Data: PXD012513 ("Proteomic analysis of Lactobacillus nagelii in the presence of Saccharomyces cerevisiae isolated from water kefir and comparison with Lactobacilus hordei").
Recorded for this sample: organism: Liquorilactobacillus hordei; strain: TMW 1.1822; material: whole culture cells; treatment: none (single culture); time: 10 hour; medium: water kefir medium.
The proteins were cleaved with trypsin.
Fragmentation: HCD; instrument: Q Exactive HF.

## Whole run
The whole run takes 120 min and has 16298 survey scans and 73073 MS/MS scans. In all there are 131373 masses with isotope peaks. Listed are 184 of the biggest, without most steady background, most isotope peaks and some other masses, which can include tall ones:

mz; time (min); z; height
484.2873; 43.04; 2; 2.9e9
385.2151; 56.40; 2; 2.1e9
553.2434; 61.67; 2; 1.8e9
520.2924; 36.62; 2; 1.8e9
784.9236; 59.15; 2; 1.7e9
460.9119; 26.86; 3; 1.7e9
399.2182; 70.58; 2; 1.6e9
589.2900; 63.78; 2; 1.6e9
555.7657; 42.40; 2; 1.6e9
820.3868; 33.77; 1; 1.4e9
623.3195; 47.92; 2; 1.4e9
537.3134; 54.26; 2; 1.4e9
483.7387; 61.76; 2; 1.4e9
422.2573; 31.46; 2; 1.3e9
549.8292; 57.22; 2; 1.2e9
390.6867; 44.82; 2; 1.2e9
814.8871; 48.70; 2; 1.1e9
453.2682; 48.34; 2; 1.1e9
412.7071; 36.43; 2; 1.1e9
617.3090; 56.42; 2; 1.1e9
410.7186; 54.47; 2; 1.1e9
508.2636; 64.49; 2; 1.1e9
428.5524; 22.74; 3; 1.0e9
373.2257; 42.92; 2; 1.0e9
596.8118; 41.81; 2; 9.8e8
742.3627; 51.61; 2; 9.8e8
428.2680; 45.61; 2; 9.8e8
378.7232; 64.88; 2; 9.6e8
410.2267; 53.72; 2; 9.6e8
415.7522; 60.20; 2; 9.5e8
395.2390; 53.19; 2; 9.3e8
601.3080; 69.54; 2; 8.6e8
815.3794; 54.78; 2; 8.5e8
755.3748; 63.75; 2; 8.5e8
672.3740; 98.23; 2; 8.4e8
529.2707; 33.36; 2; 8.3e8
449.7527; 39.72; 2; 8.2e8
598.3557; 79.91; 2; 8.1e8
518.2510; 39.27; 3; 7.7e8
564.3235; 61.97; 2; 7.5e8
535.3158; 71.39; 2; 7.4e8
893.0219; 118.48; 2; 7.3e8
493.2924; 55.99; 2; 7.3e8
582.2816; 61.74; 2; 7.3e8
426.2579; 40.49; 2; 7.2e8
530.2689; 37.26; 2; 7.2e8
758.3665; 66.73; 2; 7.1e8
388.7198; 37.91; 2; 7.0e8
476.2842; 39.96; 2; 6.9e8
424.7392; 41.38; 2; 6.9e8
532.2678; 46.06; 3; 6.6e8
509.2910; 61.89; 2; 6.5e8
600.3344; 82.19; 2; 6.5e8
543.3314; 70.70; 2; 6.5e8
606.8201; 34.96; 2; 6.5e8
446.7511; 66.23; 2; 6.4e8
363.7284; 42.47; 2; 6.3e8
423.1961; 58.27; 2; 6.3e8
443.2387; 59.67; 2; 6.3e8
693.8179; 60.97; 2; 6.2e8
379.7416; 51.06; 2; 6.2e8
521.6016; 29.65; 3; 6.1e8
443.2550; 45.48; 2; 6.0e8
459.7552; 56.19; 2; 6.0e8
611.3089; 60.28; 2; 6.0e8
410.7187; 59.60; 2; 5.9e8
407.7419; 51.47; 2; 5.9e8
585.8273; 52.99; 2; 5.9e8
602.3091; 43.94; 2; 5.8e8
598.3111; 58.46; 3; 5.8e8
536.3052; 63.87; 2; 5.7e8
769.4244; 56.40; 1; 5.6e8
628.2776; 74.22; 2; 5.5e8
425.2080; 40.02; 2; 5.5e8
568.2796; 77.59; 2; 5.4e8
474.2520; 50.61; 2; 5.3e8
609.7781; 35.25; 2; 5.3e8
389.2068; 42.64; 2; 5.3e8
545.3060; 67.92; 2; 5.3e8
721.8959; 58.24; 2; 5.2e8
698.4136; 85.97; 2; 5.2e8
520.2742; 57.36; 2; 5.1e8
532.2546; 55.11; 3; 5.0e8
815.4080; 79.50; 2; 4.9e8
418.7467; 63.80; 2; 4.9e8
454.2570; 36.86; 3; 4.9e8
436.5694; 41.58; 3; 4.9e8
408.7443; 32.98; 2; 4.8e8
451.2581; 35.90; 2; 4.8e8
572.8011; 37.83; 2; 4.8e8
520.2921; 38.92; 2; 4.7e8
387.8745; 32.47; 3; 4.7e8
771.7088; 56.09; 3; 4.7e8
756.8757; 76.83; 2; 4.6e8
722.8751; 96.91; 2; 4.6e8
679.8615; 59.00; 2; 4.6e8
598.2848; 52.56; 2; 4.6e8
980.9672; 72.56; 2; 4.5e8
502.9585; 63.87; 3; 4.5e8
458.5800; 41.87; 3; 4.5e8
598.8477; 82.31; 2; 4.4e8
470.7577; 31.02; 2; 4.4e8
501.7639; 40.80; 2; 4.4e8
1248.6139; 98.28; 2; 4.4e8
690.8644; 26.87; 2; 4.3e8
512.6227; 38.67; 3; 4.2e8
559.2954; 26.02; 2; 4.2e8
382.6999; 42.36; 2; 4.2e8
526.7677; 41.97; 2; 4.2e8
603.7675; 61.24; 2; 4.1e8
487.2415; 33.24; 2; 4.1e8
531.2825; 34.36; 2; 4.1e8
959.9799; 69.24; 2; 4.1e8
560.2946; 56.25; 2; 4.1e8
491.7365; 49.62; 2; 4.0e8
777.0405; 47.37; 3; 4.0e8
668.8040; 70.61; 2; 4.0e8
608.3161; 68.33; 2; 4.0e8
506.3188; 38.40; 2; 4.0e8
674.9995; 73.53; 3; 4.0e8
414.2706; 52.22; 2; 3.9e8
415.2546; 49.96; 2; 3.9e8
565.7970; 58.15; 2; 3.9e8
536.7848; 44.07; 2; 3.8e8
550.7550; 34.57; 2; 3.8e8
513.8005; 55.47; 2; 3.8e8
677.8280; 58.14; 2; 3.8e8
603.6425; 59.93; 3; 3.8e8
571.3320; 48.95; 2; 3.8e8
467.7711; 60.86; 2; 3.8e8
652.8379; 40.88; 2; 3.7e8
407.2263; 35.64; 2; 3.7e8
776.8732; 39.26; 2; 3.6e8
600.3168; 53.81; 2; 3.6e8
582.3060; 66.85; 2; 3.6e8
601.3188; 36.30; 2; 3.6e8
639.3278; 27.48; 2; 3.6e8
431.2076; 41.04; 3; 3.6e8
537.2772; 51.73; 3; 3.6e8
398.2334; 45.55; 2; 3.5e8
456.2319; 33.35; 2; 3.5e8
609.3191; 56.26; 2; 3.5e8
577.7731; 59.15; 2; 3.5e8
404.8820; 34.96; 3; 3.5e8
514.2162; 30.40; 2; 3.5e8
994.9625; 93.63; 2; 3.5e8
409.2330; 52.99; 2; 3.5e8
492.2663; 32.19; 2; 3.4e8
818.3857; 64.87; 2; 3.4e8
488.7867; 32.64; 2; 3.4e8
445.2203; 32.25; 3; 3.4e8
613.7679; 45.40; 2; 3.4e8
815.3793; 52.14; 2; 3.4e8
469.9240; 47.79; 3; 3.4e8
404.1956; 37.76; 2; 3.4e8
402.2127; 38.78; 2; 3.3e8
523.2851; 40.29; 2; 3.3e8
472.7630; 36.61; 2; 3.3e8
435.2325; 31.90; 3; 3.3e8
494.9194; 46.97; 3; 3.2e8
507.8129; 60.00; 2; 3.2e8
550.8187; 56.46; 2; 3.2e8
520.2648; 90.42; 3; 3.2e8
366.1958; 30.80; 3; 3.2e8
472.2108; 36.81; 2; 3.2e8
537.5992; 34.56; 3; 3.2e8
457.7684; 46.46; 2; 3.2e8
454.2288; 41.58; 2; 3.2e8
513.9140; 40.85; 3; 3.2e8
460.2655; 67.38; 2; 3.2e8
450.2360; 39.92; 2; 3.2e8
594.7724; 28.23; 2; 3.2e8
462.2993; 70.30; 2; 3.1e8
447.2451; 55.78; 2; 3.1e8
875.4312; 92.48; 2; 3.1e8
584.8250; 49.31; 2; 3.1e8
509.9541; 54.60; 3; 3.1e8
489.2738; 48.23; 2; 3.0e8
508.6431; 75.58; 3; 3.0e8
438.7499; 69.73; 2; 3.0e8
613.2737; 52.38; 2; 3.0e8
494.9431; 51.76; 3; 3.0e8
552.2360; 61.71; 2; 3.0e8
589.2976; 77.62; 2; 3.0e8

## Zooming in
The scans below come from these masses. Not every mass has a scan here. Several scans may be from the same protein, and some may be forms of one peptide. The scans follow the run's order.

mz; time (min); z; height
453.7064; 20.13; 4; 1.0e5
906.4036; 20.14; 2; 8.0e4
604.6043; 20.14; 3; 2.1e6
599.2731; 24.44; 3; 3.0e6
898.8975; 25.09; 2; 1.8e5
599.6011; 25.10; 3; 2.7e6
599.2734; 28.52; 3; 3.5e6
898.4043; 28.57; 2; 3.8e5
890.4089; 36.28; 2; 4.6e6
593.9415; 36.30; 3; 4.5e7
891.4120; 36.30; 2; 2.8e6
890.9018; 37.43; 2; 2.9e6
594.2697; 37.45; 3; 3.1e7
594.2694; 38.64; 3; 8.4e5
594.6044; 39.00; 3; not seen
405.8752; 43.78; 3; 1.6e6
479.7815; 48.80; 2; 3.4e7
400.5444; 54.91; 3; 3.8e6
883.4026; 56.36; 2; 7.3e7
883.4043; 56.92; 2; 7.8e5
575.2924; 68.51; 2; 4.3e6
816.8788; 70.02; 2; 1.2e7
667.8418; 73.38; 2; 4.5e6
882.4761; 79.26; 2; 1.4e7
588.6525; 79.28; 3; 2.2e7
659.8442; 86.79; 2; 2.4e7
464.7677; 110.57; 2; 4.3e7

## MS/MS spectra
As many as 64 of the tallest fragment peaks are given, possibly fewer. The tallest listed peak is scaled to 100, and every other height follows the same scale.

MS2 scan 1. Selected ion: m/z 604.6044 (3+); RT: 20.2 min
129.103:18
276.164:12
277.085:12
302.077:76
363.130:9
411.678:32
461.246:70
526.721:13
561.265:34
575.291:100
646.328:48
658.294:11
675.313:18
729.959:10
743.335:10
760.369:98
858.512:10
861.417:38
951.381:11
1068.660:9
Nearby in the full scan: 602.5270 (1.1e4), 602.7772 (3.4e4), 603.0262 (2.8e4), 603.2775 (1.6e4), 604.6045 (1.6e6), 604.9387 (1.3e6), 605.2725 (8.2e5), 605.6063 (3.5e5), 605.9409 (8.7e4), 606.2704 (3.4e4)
Labelled peaks:
- 276.164: y2
- 277.085: int EM[Oxidation]
- 411.678: b7^2+
- 461.246: y4
- 526.721: b9^2+
- 561.265: b5
- 575.291: y5
- 646.328: y6
- 658.294: b6-NH3
- 675.313: b6
- 743.335: y7-NH3
- 760.369: y7
- 861.417: y8
- 951.381: b8
Best hit: KGEM[Oxidation]VNM[Oxidation]ETNANGQTR
How sure: 99%
Protein: Large ribosomal subunit assembly factor BipA (bipA, A0A3Q8CM46, Liquorilactobacillus hordei)

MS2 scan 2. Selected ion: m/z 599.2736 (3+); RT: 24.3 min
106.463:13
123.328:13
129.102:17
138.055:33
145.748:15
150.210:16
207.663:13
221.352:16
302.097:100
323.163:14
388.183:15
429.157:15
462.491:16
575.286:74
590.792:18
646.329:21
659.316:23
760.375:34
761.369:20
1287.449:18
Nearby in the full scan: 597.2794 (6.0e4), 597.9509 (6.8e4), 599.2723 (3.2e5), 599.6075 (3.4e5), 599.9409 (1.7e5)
Against scan 1, this peptide measures about 15.99 Da lighter. Recurring here: that scan's y5, y6 and y7. Shifted by that mass: that scan's b6 to 659.316.
Labelled peaks:
- 575.286: y5
- 646.329: y6
- 659.316: b6
- 760.375: y7
Best hit: KGEMVNM[Oxidation]ETNANGQTR
How sure: 80%
Alternative assignments: KGEM[Oxidation]VNMETNANGQTR [5%]
Protein: Large ribosomal subunit assembly factor BipA (bipA, A0A3Q8CM46, Liquorilactobacillus hordei)

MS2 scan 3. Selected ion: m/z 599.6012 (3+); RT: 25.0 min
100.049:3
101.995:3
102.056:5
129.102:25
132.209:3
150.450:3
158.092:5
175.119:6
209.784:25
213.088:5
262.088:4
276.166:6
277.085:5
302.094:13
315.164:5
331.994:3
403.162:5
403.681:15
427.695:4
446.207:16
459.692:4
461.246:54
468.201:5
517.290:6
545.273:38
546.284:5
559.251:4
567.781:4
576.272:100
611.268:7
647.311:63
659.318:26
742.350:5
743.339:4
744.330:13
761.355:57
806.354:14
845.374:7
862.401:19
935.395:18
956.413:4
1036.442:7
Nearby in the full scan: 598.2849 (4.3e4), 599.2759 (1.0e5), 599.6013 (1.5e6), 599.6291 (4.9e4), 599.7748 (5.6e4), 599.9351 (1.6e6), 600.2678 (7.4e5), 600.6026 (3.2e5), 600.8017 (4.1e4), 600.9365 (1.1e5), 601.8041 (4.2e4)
Labelled peaks:
- 102.056: imm E
- 158.092: y1-NH3
- 175.119: y1
- 262.088: int NM[Oxidation]
- 276.166: y2
- 277.085: int M[Oxidation]E
- 315.164: b3
- 403.681: b7^2+
- 446.207: b4
- 459.692: b8-NH3^2+
- 461.246: y4
- 468.201: b8^2+
- 545.273: b5
- 559.251: y5-NH3
- 576.272: y5
- 611.268: b11^2+
- 647.311: y6
- 659.318: b6
- 742.350: b7-CH4SO
- 743.339: y7-H2O
- 744.330: y7-NH3
- 761.355: y7
- 806.354: b7
- 845.374: y8-NH3
- 862.401: y8
- 935.395: b8
- 1036.442: b9
Best hit: KGEMVNM[Oxidation]ETNAN[Deamidated]GQTR
How sure: 99%
Protein: Large ribosomal subunit assembly factor BipA (bipA, A0A3Q8CM46, Liquorilactobacillus hordei)

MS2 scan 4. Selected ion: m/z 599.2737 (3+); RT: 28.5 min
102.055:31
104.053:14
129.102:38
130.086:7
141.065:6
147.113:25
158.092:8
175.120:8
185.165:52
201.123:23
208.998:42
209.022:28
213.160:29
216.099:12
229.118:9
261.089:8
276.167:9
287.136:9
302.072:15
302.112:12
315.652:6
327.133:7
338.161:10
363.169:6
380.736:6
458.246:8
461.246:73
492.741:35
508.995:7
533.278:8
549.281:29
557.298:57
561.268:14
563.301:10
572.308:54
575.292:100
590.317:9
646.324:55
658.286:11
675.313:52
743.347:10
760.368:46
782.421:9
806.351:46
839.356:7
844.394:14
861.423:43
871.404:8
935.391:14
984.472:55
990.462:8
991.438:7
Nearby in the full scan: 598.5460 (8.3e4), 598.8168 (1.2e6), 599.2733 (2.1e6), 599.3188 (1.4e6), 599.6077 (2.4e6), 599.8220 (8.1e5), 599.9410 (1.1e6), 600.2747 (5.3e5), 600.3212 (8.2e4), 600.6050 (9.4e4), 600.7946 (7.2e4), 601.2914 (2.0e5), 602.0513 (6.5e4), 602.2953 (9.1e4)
Relative to scan 1, the neutral mass is about 15.99 Da lighter. The peaks in common include scan 1's b5, b6, y2, y4, y5, y6, y7 and y8. Moved by the same mass: scan 1's b8 to 935.391.
Labelled peaks:
- 102.055: imm E
- 104.053: imm M
- 158.092: y1-NH3
- 175.120: y1
- 216.099: int TN
- 261.089: int ME
- 276.167: y2
- 287.136: int TNA
- 338.161: b6^2+
- 461.246: y4
- 533.278: a5
- 561.268: b5
- 575.292: y5
- 646.324: y6
- 658.286: b6-NH3
- 675.313: b6
- 743.347: y7-NH3
- 760.368: y7
- 806.351: b7
- 844.394: y8-NH3
- 861.423: y8
- 871.404: b8-CH4SO
- 935.391: b8
- 990.462: y9
Best hit: KGEM[Oxidation]VNMETNANGQTR
How sure: 99%
Protein: Large ribosomal subunit assembly factor BipA (bipA, A0A3Q8CM46, Liquorilactobacillus hordei)

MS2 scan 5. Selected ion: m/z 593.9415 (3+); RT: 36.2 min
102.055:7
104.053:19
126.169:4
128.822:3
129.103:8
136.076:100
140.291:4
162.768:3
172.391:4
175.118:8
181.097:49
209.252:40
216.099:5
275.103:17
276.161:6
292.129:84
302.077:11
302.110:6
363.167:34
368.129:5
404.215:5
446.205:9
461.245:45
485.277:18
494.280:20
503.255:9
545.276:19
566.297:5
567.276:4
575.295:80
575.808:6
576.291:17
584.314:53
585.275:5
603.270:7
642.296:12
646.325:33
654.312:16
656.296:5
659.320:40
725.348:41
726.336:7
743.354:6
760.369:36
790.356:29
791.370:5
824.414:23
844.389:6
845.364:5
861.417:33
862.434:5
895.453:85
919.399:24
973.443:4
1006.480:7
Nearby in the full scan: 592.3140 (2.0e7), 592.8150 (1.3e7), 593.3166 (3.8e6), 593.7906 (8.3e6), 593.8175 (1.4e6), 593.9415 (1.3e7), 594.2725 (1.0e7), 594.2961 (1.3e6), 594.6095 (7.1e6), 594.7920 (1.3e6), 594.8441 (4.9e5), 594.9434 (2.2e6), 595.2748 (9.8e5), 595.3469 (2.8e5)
Relative to scan 4, this peptide measures about 16.00 Da lighter. Shared peaks include scan 4's y1, y4, y6, y7 and y8. Moved by the same mass: scan 4's b5 to 545.276, b6 to 659.320, b7 to 790.356, b8 to 919.399.
Labelled peaks:
- 102.055: imm E
- 104.053: imm M
- 175.118: y1
- 446.205: b4
- 461.245: y4
- 545.276: b5
- 603.270: b11^2+
- 642.296: b6-NH3
- 646.325: y6
- 659.320: b6
- 760.369: y7
- 790.356: b7
- 844.389: y8-NH3
- 861.417: y8
- 919.399: b8
Best hit: KGEMVNMETNANGQTR
How sure: 99%
Protein: Large ribosomal subunit assembly factor BipA (bipA, A0A3Q8CM46, Liquorilactobacillus hordei)
Likely co-fragmented peptide: YQAVASYQEK (2+), giving b2 292.129, b3 363.167, y3 404.215, y4 567.276, y5 654.312, y6 725.348, y7 824.414, y8 895.453

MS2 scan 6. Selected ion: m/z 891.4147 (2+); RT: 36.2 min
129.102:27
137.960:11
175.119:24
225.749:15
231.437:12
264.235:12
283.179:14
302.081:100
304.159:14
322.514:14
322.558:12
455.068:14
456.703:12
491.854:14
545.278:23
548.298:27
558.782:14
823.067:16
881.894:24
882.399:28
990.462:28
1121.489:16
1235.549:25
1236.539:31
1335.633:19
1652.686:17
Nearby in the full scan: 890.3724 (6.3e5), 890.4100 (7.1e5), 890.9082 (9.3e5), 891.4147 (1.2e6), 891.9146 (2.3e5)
Labelled peaks:
- 175.119: y1
- 545.278: b5
- 881.894: precursor-NH3^2+
- 882.399: precursor-NH3^2+ isotope
- 990.462: y9
- 1235.549: y11
Best hit: KGEMVNMETNANGQTR at M+2
How sure: 90%
Protein: Large ribosomal subunit assembly factor BipA (bipA, A0A3Q8CM46, Liquorilactobacillus hordei)

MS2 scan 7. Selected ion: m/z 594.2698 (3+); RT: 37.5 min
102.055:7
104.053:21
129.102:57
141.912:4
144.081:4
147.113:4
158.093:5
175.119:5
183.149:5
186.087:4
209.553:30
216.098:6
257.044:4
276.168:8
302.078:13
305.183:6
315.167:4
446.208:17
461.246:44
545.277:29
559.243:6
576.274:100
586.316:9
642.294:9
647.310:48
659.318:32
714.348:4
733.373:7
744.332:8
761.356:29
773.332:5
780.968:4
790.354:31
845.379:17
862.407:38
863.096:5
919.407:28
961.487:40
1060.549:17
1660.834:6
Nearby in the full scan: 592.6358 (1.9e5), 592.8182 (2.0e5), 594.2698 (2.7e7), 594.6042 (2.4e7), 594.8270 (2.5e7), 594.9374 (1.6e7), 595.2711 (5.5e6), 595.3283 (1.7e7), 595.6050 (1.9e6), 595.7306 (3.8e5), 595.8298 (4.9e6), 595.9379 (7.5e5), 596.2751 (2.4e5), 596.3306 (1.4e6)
Relative to scan 5, the neutral mass is about 0.98 Da heavier. Shared peaks include scan 5's b4, b5, b6, b7, b8, y1 and y4. Moved by the same mass: scan 5's y6 to 647.310, y7 to 761.356, y8 to 862.407.
Labelled peaks:
- 102.055: imm E
- 104.053: imm M
- 158.093: y1-NH3
- 175.119: y1
- 186.087: int NA
- 216.098: int TN
- 276.168: y2
- 315.167: b3
- 446.208: b4
- 461.246: y4
- 545.277: b5
- 559.243: y5-NH3
- 576.274: y5
- 642.294: b6-NH3
- 647.310: y6
- 659.318: b6
- 744.332: y7-NH3
- 761.356: y7
- 773.332: b7-NH3
- 790.354: b7
- 845.379: y8-NH3
- 862.407: y8
- 919.407: b8
Best hit: KGEMVNMETNAN[Deamidated]GQTR
How sure: 99%
Protein: Large ribosomal subunit assembly factor BipA (bipA, A0A3Q8CM46, Liquorilactobacillus hordei)

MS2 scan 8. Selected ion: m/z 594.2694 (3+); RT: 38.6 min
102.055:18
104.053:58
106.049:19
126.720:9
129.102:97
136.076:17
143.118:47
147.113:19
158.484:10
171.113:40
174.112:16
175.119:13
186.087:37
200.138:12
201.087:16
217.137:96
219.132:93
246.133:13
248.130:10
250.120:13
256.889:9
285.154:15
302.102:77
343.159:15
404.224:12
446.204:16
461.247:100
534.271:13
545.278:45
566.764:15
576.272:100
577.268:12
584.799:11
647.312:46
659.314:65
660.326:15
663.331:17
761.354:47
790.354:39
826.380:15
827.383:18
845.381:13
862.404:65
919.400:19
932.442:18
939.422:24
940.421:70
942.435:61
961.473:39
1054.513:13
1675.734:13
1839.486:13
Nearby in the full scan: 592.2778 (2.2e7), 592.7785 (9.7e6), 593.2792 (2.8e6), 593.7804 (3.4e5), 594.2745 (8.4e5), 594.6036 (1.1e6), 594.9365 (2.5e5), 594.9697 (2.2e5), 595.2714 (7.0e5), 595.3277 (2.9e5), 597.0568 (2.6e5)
The same precursor as scan 7. Shared peaks include scan 7's b7, b8, y1, y4, y5, y6, y7 and y8.
Labelled peaks:
- 102.055: imm E
- 104.053: imm M
- 175.119: y1
- 404.224: y3
- 446.204: b4
- 461.247: y4
- 545.278: b5
- 576.272: y5
- 647.312: y6
- 659.314: b6
- 761.354: y7
- 790.354: b7
- 845.381: y8-NH3
- 862.404: y8
- 919.400: b8
Best hit: KGEMVNMETNAN[Deamidated]GQTR
How sure: 99%
Protein: Large ribosomal subunit assembly factor BipA (bipA, A0A3Q8CM46, Liquorilactobacillus hordei)

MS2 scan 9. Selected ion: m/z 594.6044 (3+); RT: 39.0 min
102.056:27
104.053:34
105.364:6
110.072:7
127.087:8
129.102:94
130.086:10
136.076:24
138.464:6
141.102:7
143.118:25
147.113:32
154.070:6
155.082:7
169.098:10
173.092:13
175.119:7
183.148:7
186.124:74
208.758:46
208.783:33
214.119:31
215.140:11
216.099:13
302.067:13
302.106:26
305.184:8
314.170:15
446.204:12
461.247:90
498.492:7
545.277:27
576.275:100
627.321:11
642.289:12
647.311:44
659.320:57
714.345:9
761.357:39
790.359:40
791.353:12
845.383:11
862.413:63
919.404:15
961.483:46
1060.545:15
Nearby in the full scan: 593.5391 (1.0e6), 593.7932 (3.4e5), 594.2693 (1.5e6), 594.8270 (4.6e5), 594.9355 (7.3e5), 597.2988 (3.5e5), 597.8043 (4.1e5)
Labelled peaks:
- 102.056: imm E
- 104.053: imm M
- 169.098: b2-NH3
- 175.119: y1
- 186.124: b2
- 214.119: int VN
- 216.099: int TN
- 446.204: b4
- 461.247: y4
- 545.277: b5
- 576.275: y5
- 642.289: b6-NH3
- 647.311: y6
- 659.320: b6
- 761.357: y7
- 790.359: b7
- 845.383: y8-NH3
- 919.404: b8
Best hit: KGEMVNMETNAN[Deamidated]GQTR at M+1
How sure: 90%
Protein: Large ribosomal subunit assembly factor BipA (bipA, A0A3Q8CM46, Liquorilactobacillus hordei)

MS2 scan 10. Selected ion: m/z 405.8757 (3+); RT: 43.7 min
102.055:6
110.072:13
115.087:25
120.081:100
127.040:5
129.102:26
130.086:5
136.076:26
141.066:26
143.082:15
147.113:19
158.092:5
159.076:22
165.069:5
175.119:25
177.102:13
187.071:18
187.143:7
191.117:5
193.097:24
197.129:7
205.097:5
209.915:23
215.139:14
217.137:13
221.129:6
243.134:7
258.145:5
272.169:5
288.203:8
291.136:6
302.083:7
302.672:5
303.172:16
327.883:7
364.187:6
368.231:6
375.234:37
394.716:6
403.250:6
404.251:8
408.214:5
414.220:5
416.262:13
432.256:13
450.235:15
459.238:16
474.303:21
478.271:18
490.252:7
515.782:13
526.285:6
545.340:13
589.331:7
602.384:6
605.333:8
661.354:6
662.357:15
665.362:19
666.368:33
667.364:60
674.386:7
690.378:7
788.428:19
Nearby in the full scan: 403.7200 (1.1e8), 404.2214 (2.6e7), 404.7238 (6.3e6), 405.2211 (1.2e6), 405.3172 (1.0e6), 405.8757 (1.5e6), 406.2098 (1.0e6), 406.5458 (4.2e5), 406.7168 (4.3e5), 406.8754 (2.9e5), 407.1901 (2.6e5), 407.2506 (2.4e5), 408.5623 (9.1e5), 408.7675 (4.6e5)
Labelled peaks:
- 110.072: imm H
- 158.092: y1-NH3
- 175.119: y1
- 288.203: y2
- 375.234: y3
- 414.220: y7^2+
- 474.303: y4
- 526.285: y9-NH3^2+
- 589.331: y5
- 690.378: y6
Best hit: M[Oxidation]QLHTDVSLR
How sure: 90%
Protein: Large ribosomal subunit assembly factor BipA (bipA, A0A3Q8CM46, Liquorilactobacillus hordei)

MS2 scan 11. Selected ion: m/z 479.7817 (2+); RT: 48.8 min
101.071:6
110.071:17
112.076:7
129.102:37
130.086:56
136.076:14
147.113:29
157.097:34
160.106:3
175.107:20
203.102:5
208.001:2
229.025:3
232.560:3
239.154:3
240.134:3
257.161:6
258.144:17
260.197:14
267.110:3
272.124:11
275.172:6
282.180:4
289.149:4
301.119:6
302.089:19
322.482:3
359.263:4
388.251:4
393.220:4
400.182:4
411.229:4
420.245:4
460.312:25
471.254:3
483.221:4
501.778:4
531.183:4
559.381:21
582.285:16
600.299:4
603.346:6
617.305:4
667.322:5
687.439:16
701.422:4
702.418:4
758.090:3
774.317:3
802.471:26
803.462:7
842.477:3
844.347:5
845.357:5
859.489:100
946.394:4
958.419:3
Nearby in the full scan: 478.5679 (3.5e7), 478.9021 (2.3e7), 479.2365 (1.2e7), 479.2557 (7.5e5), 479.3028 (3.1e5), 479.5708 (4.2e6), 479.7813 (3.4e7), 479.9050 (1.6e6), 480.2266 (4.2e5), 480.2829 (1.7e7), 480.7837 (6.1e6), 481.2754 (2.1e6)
Labelled peaks:
- 101.071: imm Q
- 129.102: a2
- 130.086: y1-NH3
- 147.113: y1
- 157.097: b2
- 260.197: y2
- 272.124: b3
- 359.263: y3
- 393.220: y7-NH3^2+
- 400.182: b4
- 460.312: y4
- 559.381: y5
- 582.285: b6-H2O
- 600.299: b6
- 687.439: y6
- 802.471: y7
- 859.489: y8
Best hit: VGDQVTVLK
How sure: 99%
Protein: Large ribosomal subunit assembly factor BipA (bipA, A0A3Q8CM46, Liquorilactobacillus hordei)

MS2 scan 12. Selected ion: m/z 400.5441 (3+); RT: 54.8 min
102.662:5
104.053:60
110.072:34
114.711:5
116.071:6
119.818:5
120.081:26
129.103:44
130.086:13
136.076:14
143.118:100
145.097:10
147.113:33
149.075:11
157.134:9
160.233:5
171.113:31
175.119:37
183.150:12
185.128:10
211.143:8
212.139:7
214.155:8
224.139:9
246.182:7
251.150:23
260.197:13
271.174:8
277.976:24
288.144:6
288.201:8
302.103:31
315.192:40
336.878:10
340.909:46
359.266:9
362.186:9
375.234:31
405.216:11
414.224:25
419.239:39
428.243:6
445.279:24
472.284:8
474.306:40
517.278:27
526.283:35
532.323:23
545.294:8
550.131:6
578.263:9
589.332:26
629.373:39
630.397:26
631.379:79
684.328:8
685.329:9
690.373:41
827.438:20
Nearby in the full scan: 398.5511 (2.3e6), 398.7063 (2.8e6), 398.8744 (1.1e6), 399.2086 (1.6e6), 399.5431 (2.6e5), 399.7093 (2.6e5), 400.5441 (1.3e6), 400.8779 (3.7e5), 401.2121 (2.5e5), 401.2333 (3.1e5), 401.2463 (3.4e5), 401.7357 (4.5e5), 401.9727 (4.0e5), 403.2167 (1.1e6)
Relative to scan 10, the neutral mass is about 15.99 Da lighter. Recurring here: scan 10's y1, y2, y3, y4, y5, y6 and y7^2+.
Labelled peaks:
- 104.053: imm M
- 110.072: imm H
- 175.119: y1
- 271.174: y2-NH3
- 288.201: y2
- 375.234: y3
- 405.216: y7-H2O^2+
- 414.224: y7^2+
- 474.306: y4
- 526.283: y9-NH3^2+
- 589.332: y5
- 690.373: y6
- 827.438: y7
Best hit: MQLHTDVSLR
How sure: 99%
Protein: Large ribosomal subunit assembly factor BipA (bipA, A0A3Q8CM46, Liquorilactobacillus hordei)

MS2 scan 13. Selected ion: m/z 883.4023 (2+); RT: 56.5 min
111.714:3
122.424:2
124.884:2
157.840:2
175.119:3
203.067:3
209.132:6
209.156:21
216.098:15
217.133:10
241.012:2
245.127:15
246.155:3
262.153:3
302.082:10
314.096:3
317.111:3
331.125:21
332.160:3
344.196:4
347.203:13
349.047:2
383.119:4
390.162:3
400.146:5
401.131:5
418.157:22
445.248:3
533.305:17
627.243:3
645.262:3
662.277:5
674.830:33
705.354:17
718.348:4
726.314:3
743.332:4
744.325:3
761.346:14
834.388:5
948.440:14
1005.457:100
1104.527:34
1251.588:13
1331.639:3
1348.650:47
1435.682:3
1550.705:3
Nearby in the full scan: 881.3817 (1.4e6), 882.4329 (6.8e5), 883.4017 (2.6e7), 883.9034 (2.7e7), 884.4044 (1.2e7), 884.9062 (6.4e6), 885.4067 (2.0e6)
Labelled peaks:
- 175.119: y1
- 203.067: int DS
- 216.098: b2
- 217.133: int PF-CO
- 245.127: int PF
- 246.155: y2
- 314.096: b3-NH3
- 317.111: int NDS
- 331.125: b3
- 332.160: int SPF
- 344.196: int PFV
- 347.203: y3
- 390.162: a4
- 400.146: b4-H2O
- 401.131: b4-NH3
- 418.157: b4
- 533.305: y5
- 662.277: b6
- 674.830: y13^2+
- 705.354: y7
- 718.348: y14^2+
- 743.332: b7-H2O
- 744.325: b7-NH3
- 761.346: b7
- 834.388: y8
- 948.440: y9
- 1005.457: y10
- 1104.527: y11
- 1251.588: y12
- 1348.650: y13
- 1435.682: y14
- 1550.705: y15
Best hit: TNDSPFVGNEGDSVTAR
How sure: 99%
Protein: Large ribosomal subunit assembly factor BipA (bipA, A0A3Q8CM46, Liquorilactobacillus hordei)

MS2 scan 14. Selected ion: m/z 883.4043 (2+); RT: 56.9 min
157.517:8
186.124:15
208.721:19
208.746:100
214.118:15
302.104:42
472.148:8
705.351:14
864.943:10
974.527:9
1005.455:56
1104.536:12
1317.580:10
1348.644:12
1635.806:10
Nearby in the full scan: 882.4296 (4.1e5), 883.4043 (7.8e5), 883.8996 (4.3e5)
The same precursor as scan 13 and at about the same time. Shared peaks include scan 13's y7, y10, y11 and y13.
Labelled peaks:
- 705.351: y7
- 1005.455: y10
- 1104.536: y11
- 1348.644: y13
Best hit: TNDSPFVGNEGDSVTAR
How sure: 90%
Protein: Large ribosomal subunit assembly factor BipA (bipA, A0A3Q8CM46, Liquorilactobacillus hordei)

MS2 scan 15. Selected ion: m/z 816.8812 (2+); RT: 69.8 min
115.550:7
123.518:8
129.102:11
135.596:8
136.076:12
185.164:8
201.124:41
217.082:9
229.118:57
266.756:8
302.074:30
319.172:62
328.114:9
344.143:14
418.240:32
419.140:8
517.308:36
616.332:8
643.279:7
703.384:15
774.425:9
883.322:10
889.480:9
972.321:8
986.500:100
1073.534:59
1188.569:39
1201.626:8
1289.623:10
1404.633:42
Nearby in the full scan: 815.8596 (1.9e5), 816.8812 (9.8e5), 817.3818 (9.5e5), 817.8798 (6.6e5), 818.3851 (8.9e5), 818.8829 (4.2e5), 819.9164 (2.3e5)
Labelled peaks:
- 201.124: a2
- 217.082: int DT
- 229.118: b2
- 319.172: y3
- 344.143: b3
- 418.240: y4
- 419.140: int DTDS
- 517.308: y5
- 703.384: y6
- 774.425: y7
- 986.500: y9
- 1073.534: y10
- 1188.569: y11
- 1289.623: y12
- 1404.633: y13
Best hit: VEDTDSPDAWVVSGR
How sure: 99%
Protein: Large ribosomal subunit assembly factor BipA (bipA, A0A3Q8CM46, Liquorilactobacillus hordei)

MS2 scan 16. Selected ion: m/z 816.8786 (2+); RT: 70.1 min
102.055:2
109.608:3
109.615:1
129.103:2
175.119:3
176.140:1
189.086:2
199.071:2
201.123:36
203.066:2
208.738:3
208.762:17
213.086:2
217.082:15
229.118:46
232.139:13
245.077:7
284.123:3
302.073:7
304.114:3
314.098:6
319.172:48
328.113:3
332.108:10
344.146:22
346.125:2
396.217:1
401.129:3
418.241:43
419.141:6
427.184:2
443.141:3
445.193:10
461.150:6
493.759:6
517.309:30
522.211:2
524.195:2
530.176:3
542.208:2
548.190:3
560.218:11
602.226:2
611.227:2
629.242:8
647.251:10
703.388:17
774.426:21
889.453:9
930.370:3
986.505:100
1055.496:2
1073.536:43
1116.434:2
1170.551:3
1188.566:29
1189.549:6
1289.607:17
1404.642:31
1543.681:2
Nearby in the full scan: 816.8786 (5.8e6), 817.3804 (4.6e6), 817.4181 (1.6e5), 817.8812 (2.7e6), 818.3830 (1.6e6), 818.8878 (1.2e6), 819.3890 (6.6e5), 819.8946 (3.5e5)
The same precursor as scan 15 and at about the same time. The peaks in common include that scan's y5, y6, y7, y9, y10, y11, y12 and y13.
Labelled peaks:
- 102.055: imm E
- 175.119: y1
- 189.086: int DT-CO
- 199.071: int DT-H2O
- 201.123: a2
- 203.066: int DS
- 213.086: int PD
- 217.082: int DT
- 229.118: b2
- 232.139: y2
- 245.077: int ED
- 284.123: int PDA
- 304.114: int TDS
- 314.098: int DTD-H2O
- 319.172: y3
- 328.113: int EDT-H2O
- 332.108: int DTD
- 344.146: b3
- 346.125: int EDT
- 418.241: y4
- 419.141: int DTDS
- 427.184: b4-H2O
- 445.193: b4
- 461.150: int EDTD
- 493.759: y9^2+
- 517.309: y5
- 542.208: b5-H2O
- 560.218: b5
- 629.242: b6-H2O
- 647.251: b6
- 703.388: y6
- 774.426: y7
- 889.453: y8
- 930.370: b9
- 986.505: y9
- 1073.536: y10
- 1170.551: y11-H2O
- 1188.566: y11
- 1289.607: y12
- 1404.642: y13
Best hit: VEDTDSPDAWVVSGR
How sure: 99%
Protein: Large ribosomal subunit assembly factor BipA (bipA, A0A3Q8CM46, Liquorilactobacillus hordei)

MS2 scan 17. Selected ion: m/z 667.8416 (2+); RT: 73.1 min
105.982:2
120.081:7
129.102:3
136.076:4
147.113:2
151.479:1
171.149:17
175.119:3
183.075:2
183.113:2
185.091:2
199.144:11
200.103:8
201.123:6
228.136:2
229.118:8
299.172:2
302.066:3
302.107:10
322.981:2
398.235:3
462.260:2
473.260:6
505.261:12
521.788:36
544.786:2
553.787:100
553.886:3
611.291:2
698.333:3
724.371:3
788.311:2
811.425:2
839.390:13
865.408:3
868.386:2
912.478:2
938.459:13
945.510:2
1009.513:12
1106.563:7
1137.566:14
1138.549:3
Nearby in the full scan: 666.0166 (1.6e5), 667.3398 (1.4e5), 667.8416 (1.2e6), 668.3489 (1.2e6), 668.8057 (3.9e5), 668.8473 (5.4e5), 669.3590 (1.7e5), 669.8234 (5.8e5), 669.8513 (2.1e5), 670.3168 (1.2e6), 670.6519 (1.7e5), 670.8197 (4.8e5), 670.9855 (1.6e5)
Labelled peaks:
- 120.081: imm F
- 175.119: y1
- 201.123: a2
- 229.118: b2
- 473.260: y8-CH4SO^2+
- 505.261: y8^2+
- 521.788: y9-CH4SO^2+
- 544.786: y9-H2O^2+
- 553.787: y9^2+
- 611.291: y10^2+
- 698.333: y5
- 811.425: y6
- 912.478: y7
- 945.510: y8-CH4SO
- 1009.513: y8
- 1106.563: y9
Best hit: IDPPTLQM[Oxidation]TFR
How sure: 99%
Protein: Large ribosomal subunit assembly factor BipA (bipA, A0A3Q8CM46, Liquorilactobacillus hordei)

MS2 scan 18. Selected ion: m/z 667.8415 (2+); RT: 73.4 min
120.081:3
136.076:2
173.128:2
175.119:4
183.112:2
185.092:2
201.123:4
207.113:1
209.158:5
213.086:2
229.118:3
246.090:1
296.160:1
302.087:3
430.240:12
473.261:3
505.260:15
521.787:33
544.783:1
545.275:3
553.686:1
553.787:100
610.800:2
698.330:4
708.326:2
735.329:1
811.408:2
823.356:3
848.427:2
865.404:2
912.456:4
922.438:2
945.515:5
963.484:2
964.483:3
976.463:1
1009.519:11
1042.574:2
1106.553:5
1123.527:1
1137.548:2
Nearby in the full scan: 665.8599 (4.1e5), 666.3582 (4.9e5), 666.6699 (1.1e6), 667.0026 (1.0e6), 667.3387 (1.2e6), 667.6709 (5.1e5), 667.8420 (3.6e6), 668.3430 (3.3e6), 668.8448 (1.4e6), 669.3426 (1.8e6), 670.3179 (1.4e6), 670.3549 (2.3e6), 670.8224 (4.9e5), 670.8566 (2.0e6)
Same precursor as scan 17 and at about the same time. Shared peaks include scan 17's b2, y1, y5, y6, y8, y8^2+, y9 and y9^2+.
Labelled peaks:
- 120.081: imm F
- 175.119: y1
- 185.092: int DP-CO
- 201.123: a2
- 213.086: int DP
- 229.118: b2
- 296.160: int PPT
- 473.261: y8-CH4SO^2+
- 505.260: y8^2+
- 521.787: y9-CH4SO^2+
- 544.783: y9-H2O^2+
- 545.275: y9-NH3^2+
- 553.787: y9^2+
- 698.330: y5
- 811.408: y6
- 912.456: b8
- 945.515: y8-CH4SO
- 1009.519: y8
- 1042.574: y9-CH4SO
- 1106.553: y9
Best hit: IDPPTLQM[Oxidation]TFR
How sure: 99%
Protein: Large ribosomal subunit assembly factor BipA (bipA, A0A3Q8CM46, Liquorilactobacillus hordei)
Likely co-fragmented peptide: LSEAPSHGLAIVDYDPASR (3+), giving y4 430.240, y6 708.326, y7 823.356, b10 963.484

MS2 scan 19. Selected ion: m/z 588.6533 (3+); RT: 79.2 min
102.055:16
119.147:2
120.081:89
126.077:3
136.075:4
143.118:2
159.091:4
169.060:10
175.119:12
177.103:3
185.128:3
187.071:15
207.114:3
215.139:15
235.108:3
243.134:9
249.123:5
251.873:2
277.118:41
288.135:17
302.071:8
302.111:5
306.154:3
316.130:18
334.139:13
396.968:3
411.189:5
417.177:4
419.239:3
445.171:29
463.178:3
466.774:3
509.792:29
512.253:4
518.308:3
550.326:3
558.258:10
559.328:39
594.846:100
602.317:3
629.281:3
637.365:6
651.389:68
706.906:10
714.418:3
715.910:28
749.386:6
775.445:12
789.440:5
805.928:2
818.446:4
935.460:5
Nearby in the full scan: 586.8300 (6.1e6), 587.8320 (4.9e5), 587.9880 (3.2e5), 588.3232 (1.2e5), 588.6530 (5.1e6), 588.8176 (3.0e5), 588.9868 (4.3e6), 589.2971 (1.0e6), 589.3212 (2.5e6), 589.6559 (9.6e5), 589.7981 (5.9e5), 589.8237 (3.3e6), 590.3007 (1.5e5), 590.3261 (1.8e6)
Labelled peaks:
- 102.055: a1
- 120.081: imm F
- 136.075: imm Y
- 169.060: b2-H2O
- 175.119: y1
- 185.128: int LA
- 187.071: b2
- 215.139: int EL-CO
- 243.134: int EL
- 249.123: int FE-CO
- 277.118: int FE
- 316.130: b3-H2O
- 334.139: b3
- 445.171: b4-H2O
- 463.178: b4
- 509.792: y8^2+
- 550.326: y4
- 558.258: b5-H2O
- 559.328: y9^2+
- 594.846: y10^2+
- 651.389: y11^2+
- 706.906: y12-H2O^2+
- 715.910: y12^2+
- 775.445: y6
- 789.440: y13^2+
Best hit: EGFELAVSRPQVIYR
How sure: 99%
Protein: Large ribosomal subunit assembly factor BipA (bipA, A0A3Q8CM46, Liquorilactobacillus hordei)

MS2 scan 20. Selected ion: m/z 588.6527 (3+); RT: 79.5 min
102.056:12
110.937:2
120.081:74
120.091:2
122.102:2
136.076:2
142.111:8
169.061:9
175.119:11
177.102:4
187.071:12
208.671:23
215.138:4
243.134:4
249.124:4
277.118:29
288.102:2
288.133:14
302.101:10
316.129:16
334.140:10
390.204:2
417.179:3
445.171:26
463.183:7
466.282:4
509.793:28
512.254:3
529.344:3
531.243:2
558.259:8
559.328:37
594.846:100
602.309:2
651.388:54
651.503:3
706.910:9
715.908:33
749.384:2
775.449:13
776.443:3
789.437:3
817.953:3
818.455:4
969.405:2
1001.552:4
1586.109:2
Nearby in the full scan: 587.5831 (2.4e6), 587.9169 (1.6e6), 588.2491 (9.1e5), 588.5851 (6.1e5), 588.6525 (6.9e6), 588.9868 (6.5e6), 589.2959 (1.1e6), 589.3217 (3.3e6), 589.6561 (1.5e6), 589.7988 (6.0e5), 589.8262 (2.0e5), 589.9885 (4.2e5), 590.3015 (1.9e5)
Same precursor as scan 19 and at about the same time. Recurring here: that scan's y1, y6, y8^2+, y9^2+, y10^2+, y11^2+, y12^2+ and y13^2+.
Labelled peaks:
- 102.056: a1
- 120.081: imm F
- 136.076: imm Y
- 169.061: b2-H2O
- 175.119: y1
- 187.071: b2
- 215.138: int EL-CO
- 243.134: int EL
- 249.124: int FE-CO
- 277.118: int FE
- 316.129: b3-H2O
- 334.140: b3
- 390.204: int FEL
- 445.171: b4-H2O
- 463.183: b4
- 466.282: y7^2+
- 509.793: y8^2+
- 558.259: b5-H2O
- 559.328: y9^2+
- 594.846: y10^2+
- 651.388: y11^2+
- 706.910: y12-H2O^2+
- 715.908: y12^2+
- 775.449: y6
- 789.437: y13^2+
- 817.953: y14^2+
- 818.455: y14^2+ isotope
- 1001.552: y8-NH3
Best hit: EGFELAVSRPQVIYR
How sure: 99%
Protein: Large ribosomal subunit assembly factor BipA (bipA, A0A3Q8CM46, Liquorilactobacillus hordei)

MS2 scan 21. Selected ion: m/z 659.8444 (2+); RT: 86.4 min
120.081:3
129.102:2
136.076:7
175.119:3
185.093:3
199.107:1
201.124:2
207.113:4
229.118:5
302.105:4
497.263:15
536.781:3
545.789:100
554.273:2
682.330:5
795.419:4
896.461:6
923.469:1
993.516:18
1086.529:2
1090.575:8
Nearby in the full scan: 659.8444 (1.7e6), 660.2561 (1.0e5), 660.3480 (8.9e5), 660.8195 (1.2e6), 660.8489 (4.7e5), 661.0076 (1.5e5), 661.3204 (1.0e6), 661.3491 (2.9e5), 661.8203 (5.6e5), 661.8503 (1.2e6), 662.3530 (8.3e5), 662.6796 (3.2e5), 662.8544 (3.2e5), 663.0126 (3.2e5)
Relative to scan 18, this peptide measures about 15.99 Da lighter. Shared peaks include that scan's b2 and y1. Shifted by that mass, divided by the ion's charge: scan 18's b8 to 896.461, y5 to 682.330, y6 to 795.419, y8 to 993.516, y8^2+ to 497.263.
Labelled peaks:
- 120.081: imm F
- 175.119: y1
- 199.107: int PT
- 201.124: a2
- 229.118: b2
- 497.263: y8^2+
- 536.781: y9-H2O^2+
- 545.789: y9^2+
- 554.273: y4
- 682.330: y5
- 795.419: y6
- 896.461: b8
- 993.516: y8
- 1090.575: y9
Best hit: IDPPTLQMTFR
How sure: 99%
Protein: Large ribosomal subunit assembly factor BipA (bipA, A0A3Q8CM46, Liquorilactobacillus hordei)

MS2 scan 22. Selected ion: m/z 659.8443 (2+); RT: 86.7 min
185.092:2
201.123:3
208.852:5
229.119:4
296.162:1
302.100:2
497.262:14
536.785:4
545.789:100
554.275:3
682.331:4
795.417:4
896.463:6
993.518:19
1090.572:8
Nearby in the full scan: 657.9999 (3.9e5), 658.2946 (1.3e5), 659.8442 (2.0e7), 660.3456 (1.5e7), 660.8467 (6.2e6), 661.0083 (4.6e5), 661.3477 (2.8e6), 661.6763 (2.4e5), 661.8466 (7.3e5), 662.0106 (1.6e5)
Same precursor as scan 21 and at about the same time. Recurring here: that scan's b8, y4, y5, y6, y8, y8^2+, y9 and y9^2+.
Labelled peaks:
- 201.123: a2
- 229.119: b2
- 296.162: int PPT
- 497.262: y8^2+
- 536.785: y9-H2O^2+
- 545.789: y9^2+
- 554.275: y4
- 682.331: y5
- 795.417: y6
- 896.463: b8
- 993.518: y8
- 1090.572: y9
Best hit: IDPPTLQMTFR
How sure: 99%
Protein: Large ribosomal subunit assembly factor BipA (bipA, A0A3Q8CM46, Liquorilactobacillus hordei)

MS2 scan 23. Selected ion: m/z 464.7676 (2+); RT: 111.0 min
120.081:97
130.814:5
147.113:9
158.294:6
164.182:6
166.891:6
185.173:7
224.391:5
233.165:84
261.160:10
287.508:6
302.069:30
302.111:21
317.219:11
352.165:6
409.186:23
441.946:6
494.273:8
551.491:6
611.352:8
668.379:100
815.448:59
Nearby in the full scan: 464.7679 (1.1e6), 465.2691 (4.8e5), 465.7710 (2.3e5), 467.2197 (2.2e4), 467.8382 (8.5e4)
Labelled peaks:
- 120.081: imm F
- 147.113: y1
- 233.165: a2
- 261.160: b2
- 317.219: y3
- 352.165: int FGF
- 409.186: int GFFG
- 611.352: y5
- 668.379: y6
- 815.448: y7
Best hit: LFGFFGLK
How sure: 99%
Protein: Large ribosomal subunit assembly factor BipA (bipA, A0A3Q8CM46, Liquorilactobacillus hordei)

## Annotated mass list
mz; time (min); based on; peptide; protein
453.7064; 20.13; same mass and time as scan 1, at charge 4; KGEM[Oxidation]VNM[Oxidation]ETNANGQTR; bipA
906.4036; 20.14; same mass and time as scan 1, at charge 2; KGEM[Oxidation]VNM[Oxidation]ETNANGQTR; bipA
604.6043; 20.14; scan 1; KGEM[Oxidation]VNM[Oxidation]ETNANGQTR; bipA
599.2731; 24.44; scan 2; KGEMVNM[Oxidation]ETNANGQTR (site uncertain); bipA
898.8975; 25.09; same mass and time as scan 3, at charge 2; KGEMVNM[Oxidation]ETNAN[Deamidated]GQTR; bipA
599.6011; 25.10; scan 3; KGEMVNM[Oxidation]ETNAN[Deamidated]GQTR; bipA
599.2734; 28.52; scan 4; KGEM[Oxidation]VNMETNANGQTR; bipA
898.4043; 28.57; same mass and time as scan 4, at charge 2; KGEM[Oxidation]VNMETNANGQTR; bipA
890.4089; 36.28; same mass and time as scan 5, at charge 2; KGEMVNMETNANGQTR; bipA
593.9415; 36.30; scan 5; KGEMVNMETNANGQTR; bipA
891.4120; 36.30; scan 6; KGEMVNMETNANGQTR at M+2; bipA
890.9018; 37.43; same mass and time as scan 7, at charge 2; KGEMVNMETNAN[Deamidated]GQTR; bipA
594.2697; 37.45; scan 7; KGEMVNMETNAN[Deamidated]GQTR; bipA
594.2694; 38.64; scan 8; KGEMVNMETNAN[Deamidated]GQTR; bipA
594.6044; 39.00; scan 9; KGEMVNMETNAN[Deamidated]GQTR at M+1; bipA
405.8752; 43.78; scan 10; M[Oxidation]QLHTDVSLR; bipA
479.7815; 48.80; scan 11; VGDQVTVLK; bipA
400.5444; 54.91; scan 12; MQLHTDVSLR; bipA
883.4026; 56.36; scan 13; TNDSPFVGNEGDSVTAR; bipA
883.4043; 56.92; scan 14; TNDSPFVGNEGDSVTAR; bipA
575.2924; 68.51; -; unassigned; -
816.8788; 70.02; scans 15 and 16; VEDTDSPDAWVVSGR; bipA
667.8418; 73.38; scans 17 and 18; IDPPTLQM[Oxidation]TFR; bipA
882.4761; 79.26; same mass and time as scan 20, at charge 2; EGFELAVSRPQVIYR; bipA
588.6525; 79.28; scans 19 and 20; EGFELAVSRPQVIYR; bipA
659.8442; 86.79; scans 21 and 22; IDPPTLQMTFR; bipA
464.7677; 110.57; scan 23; LFGFFGLK; bipA

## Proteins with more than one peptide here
- Scans 1, 2, 3, 4, 5, 6, 7, 8, 9, 10, 11, 12, 13, 14, 15, 16, 17, 18, 19, 20, 21, 22 and 23: 8 peptides of Large ribosomal subunit assembly factor BipA (bipA, A0A3Q8CM46, Liquorilactobacillus hordei). These scans cover residues 237-245, 258-265, 306-333, 341-365, 380-394 and 427-442 of its 615 residues.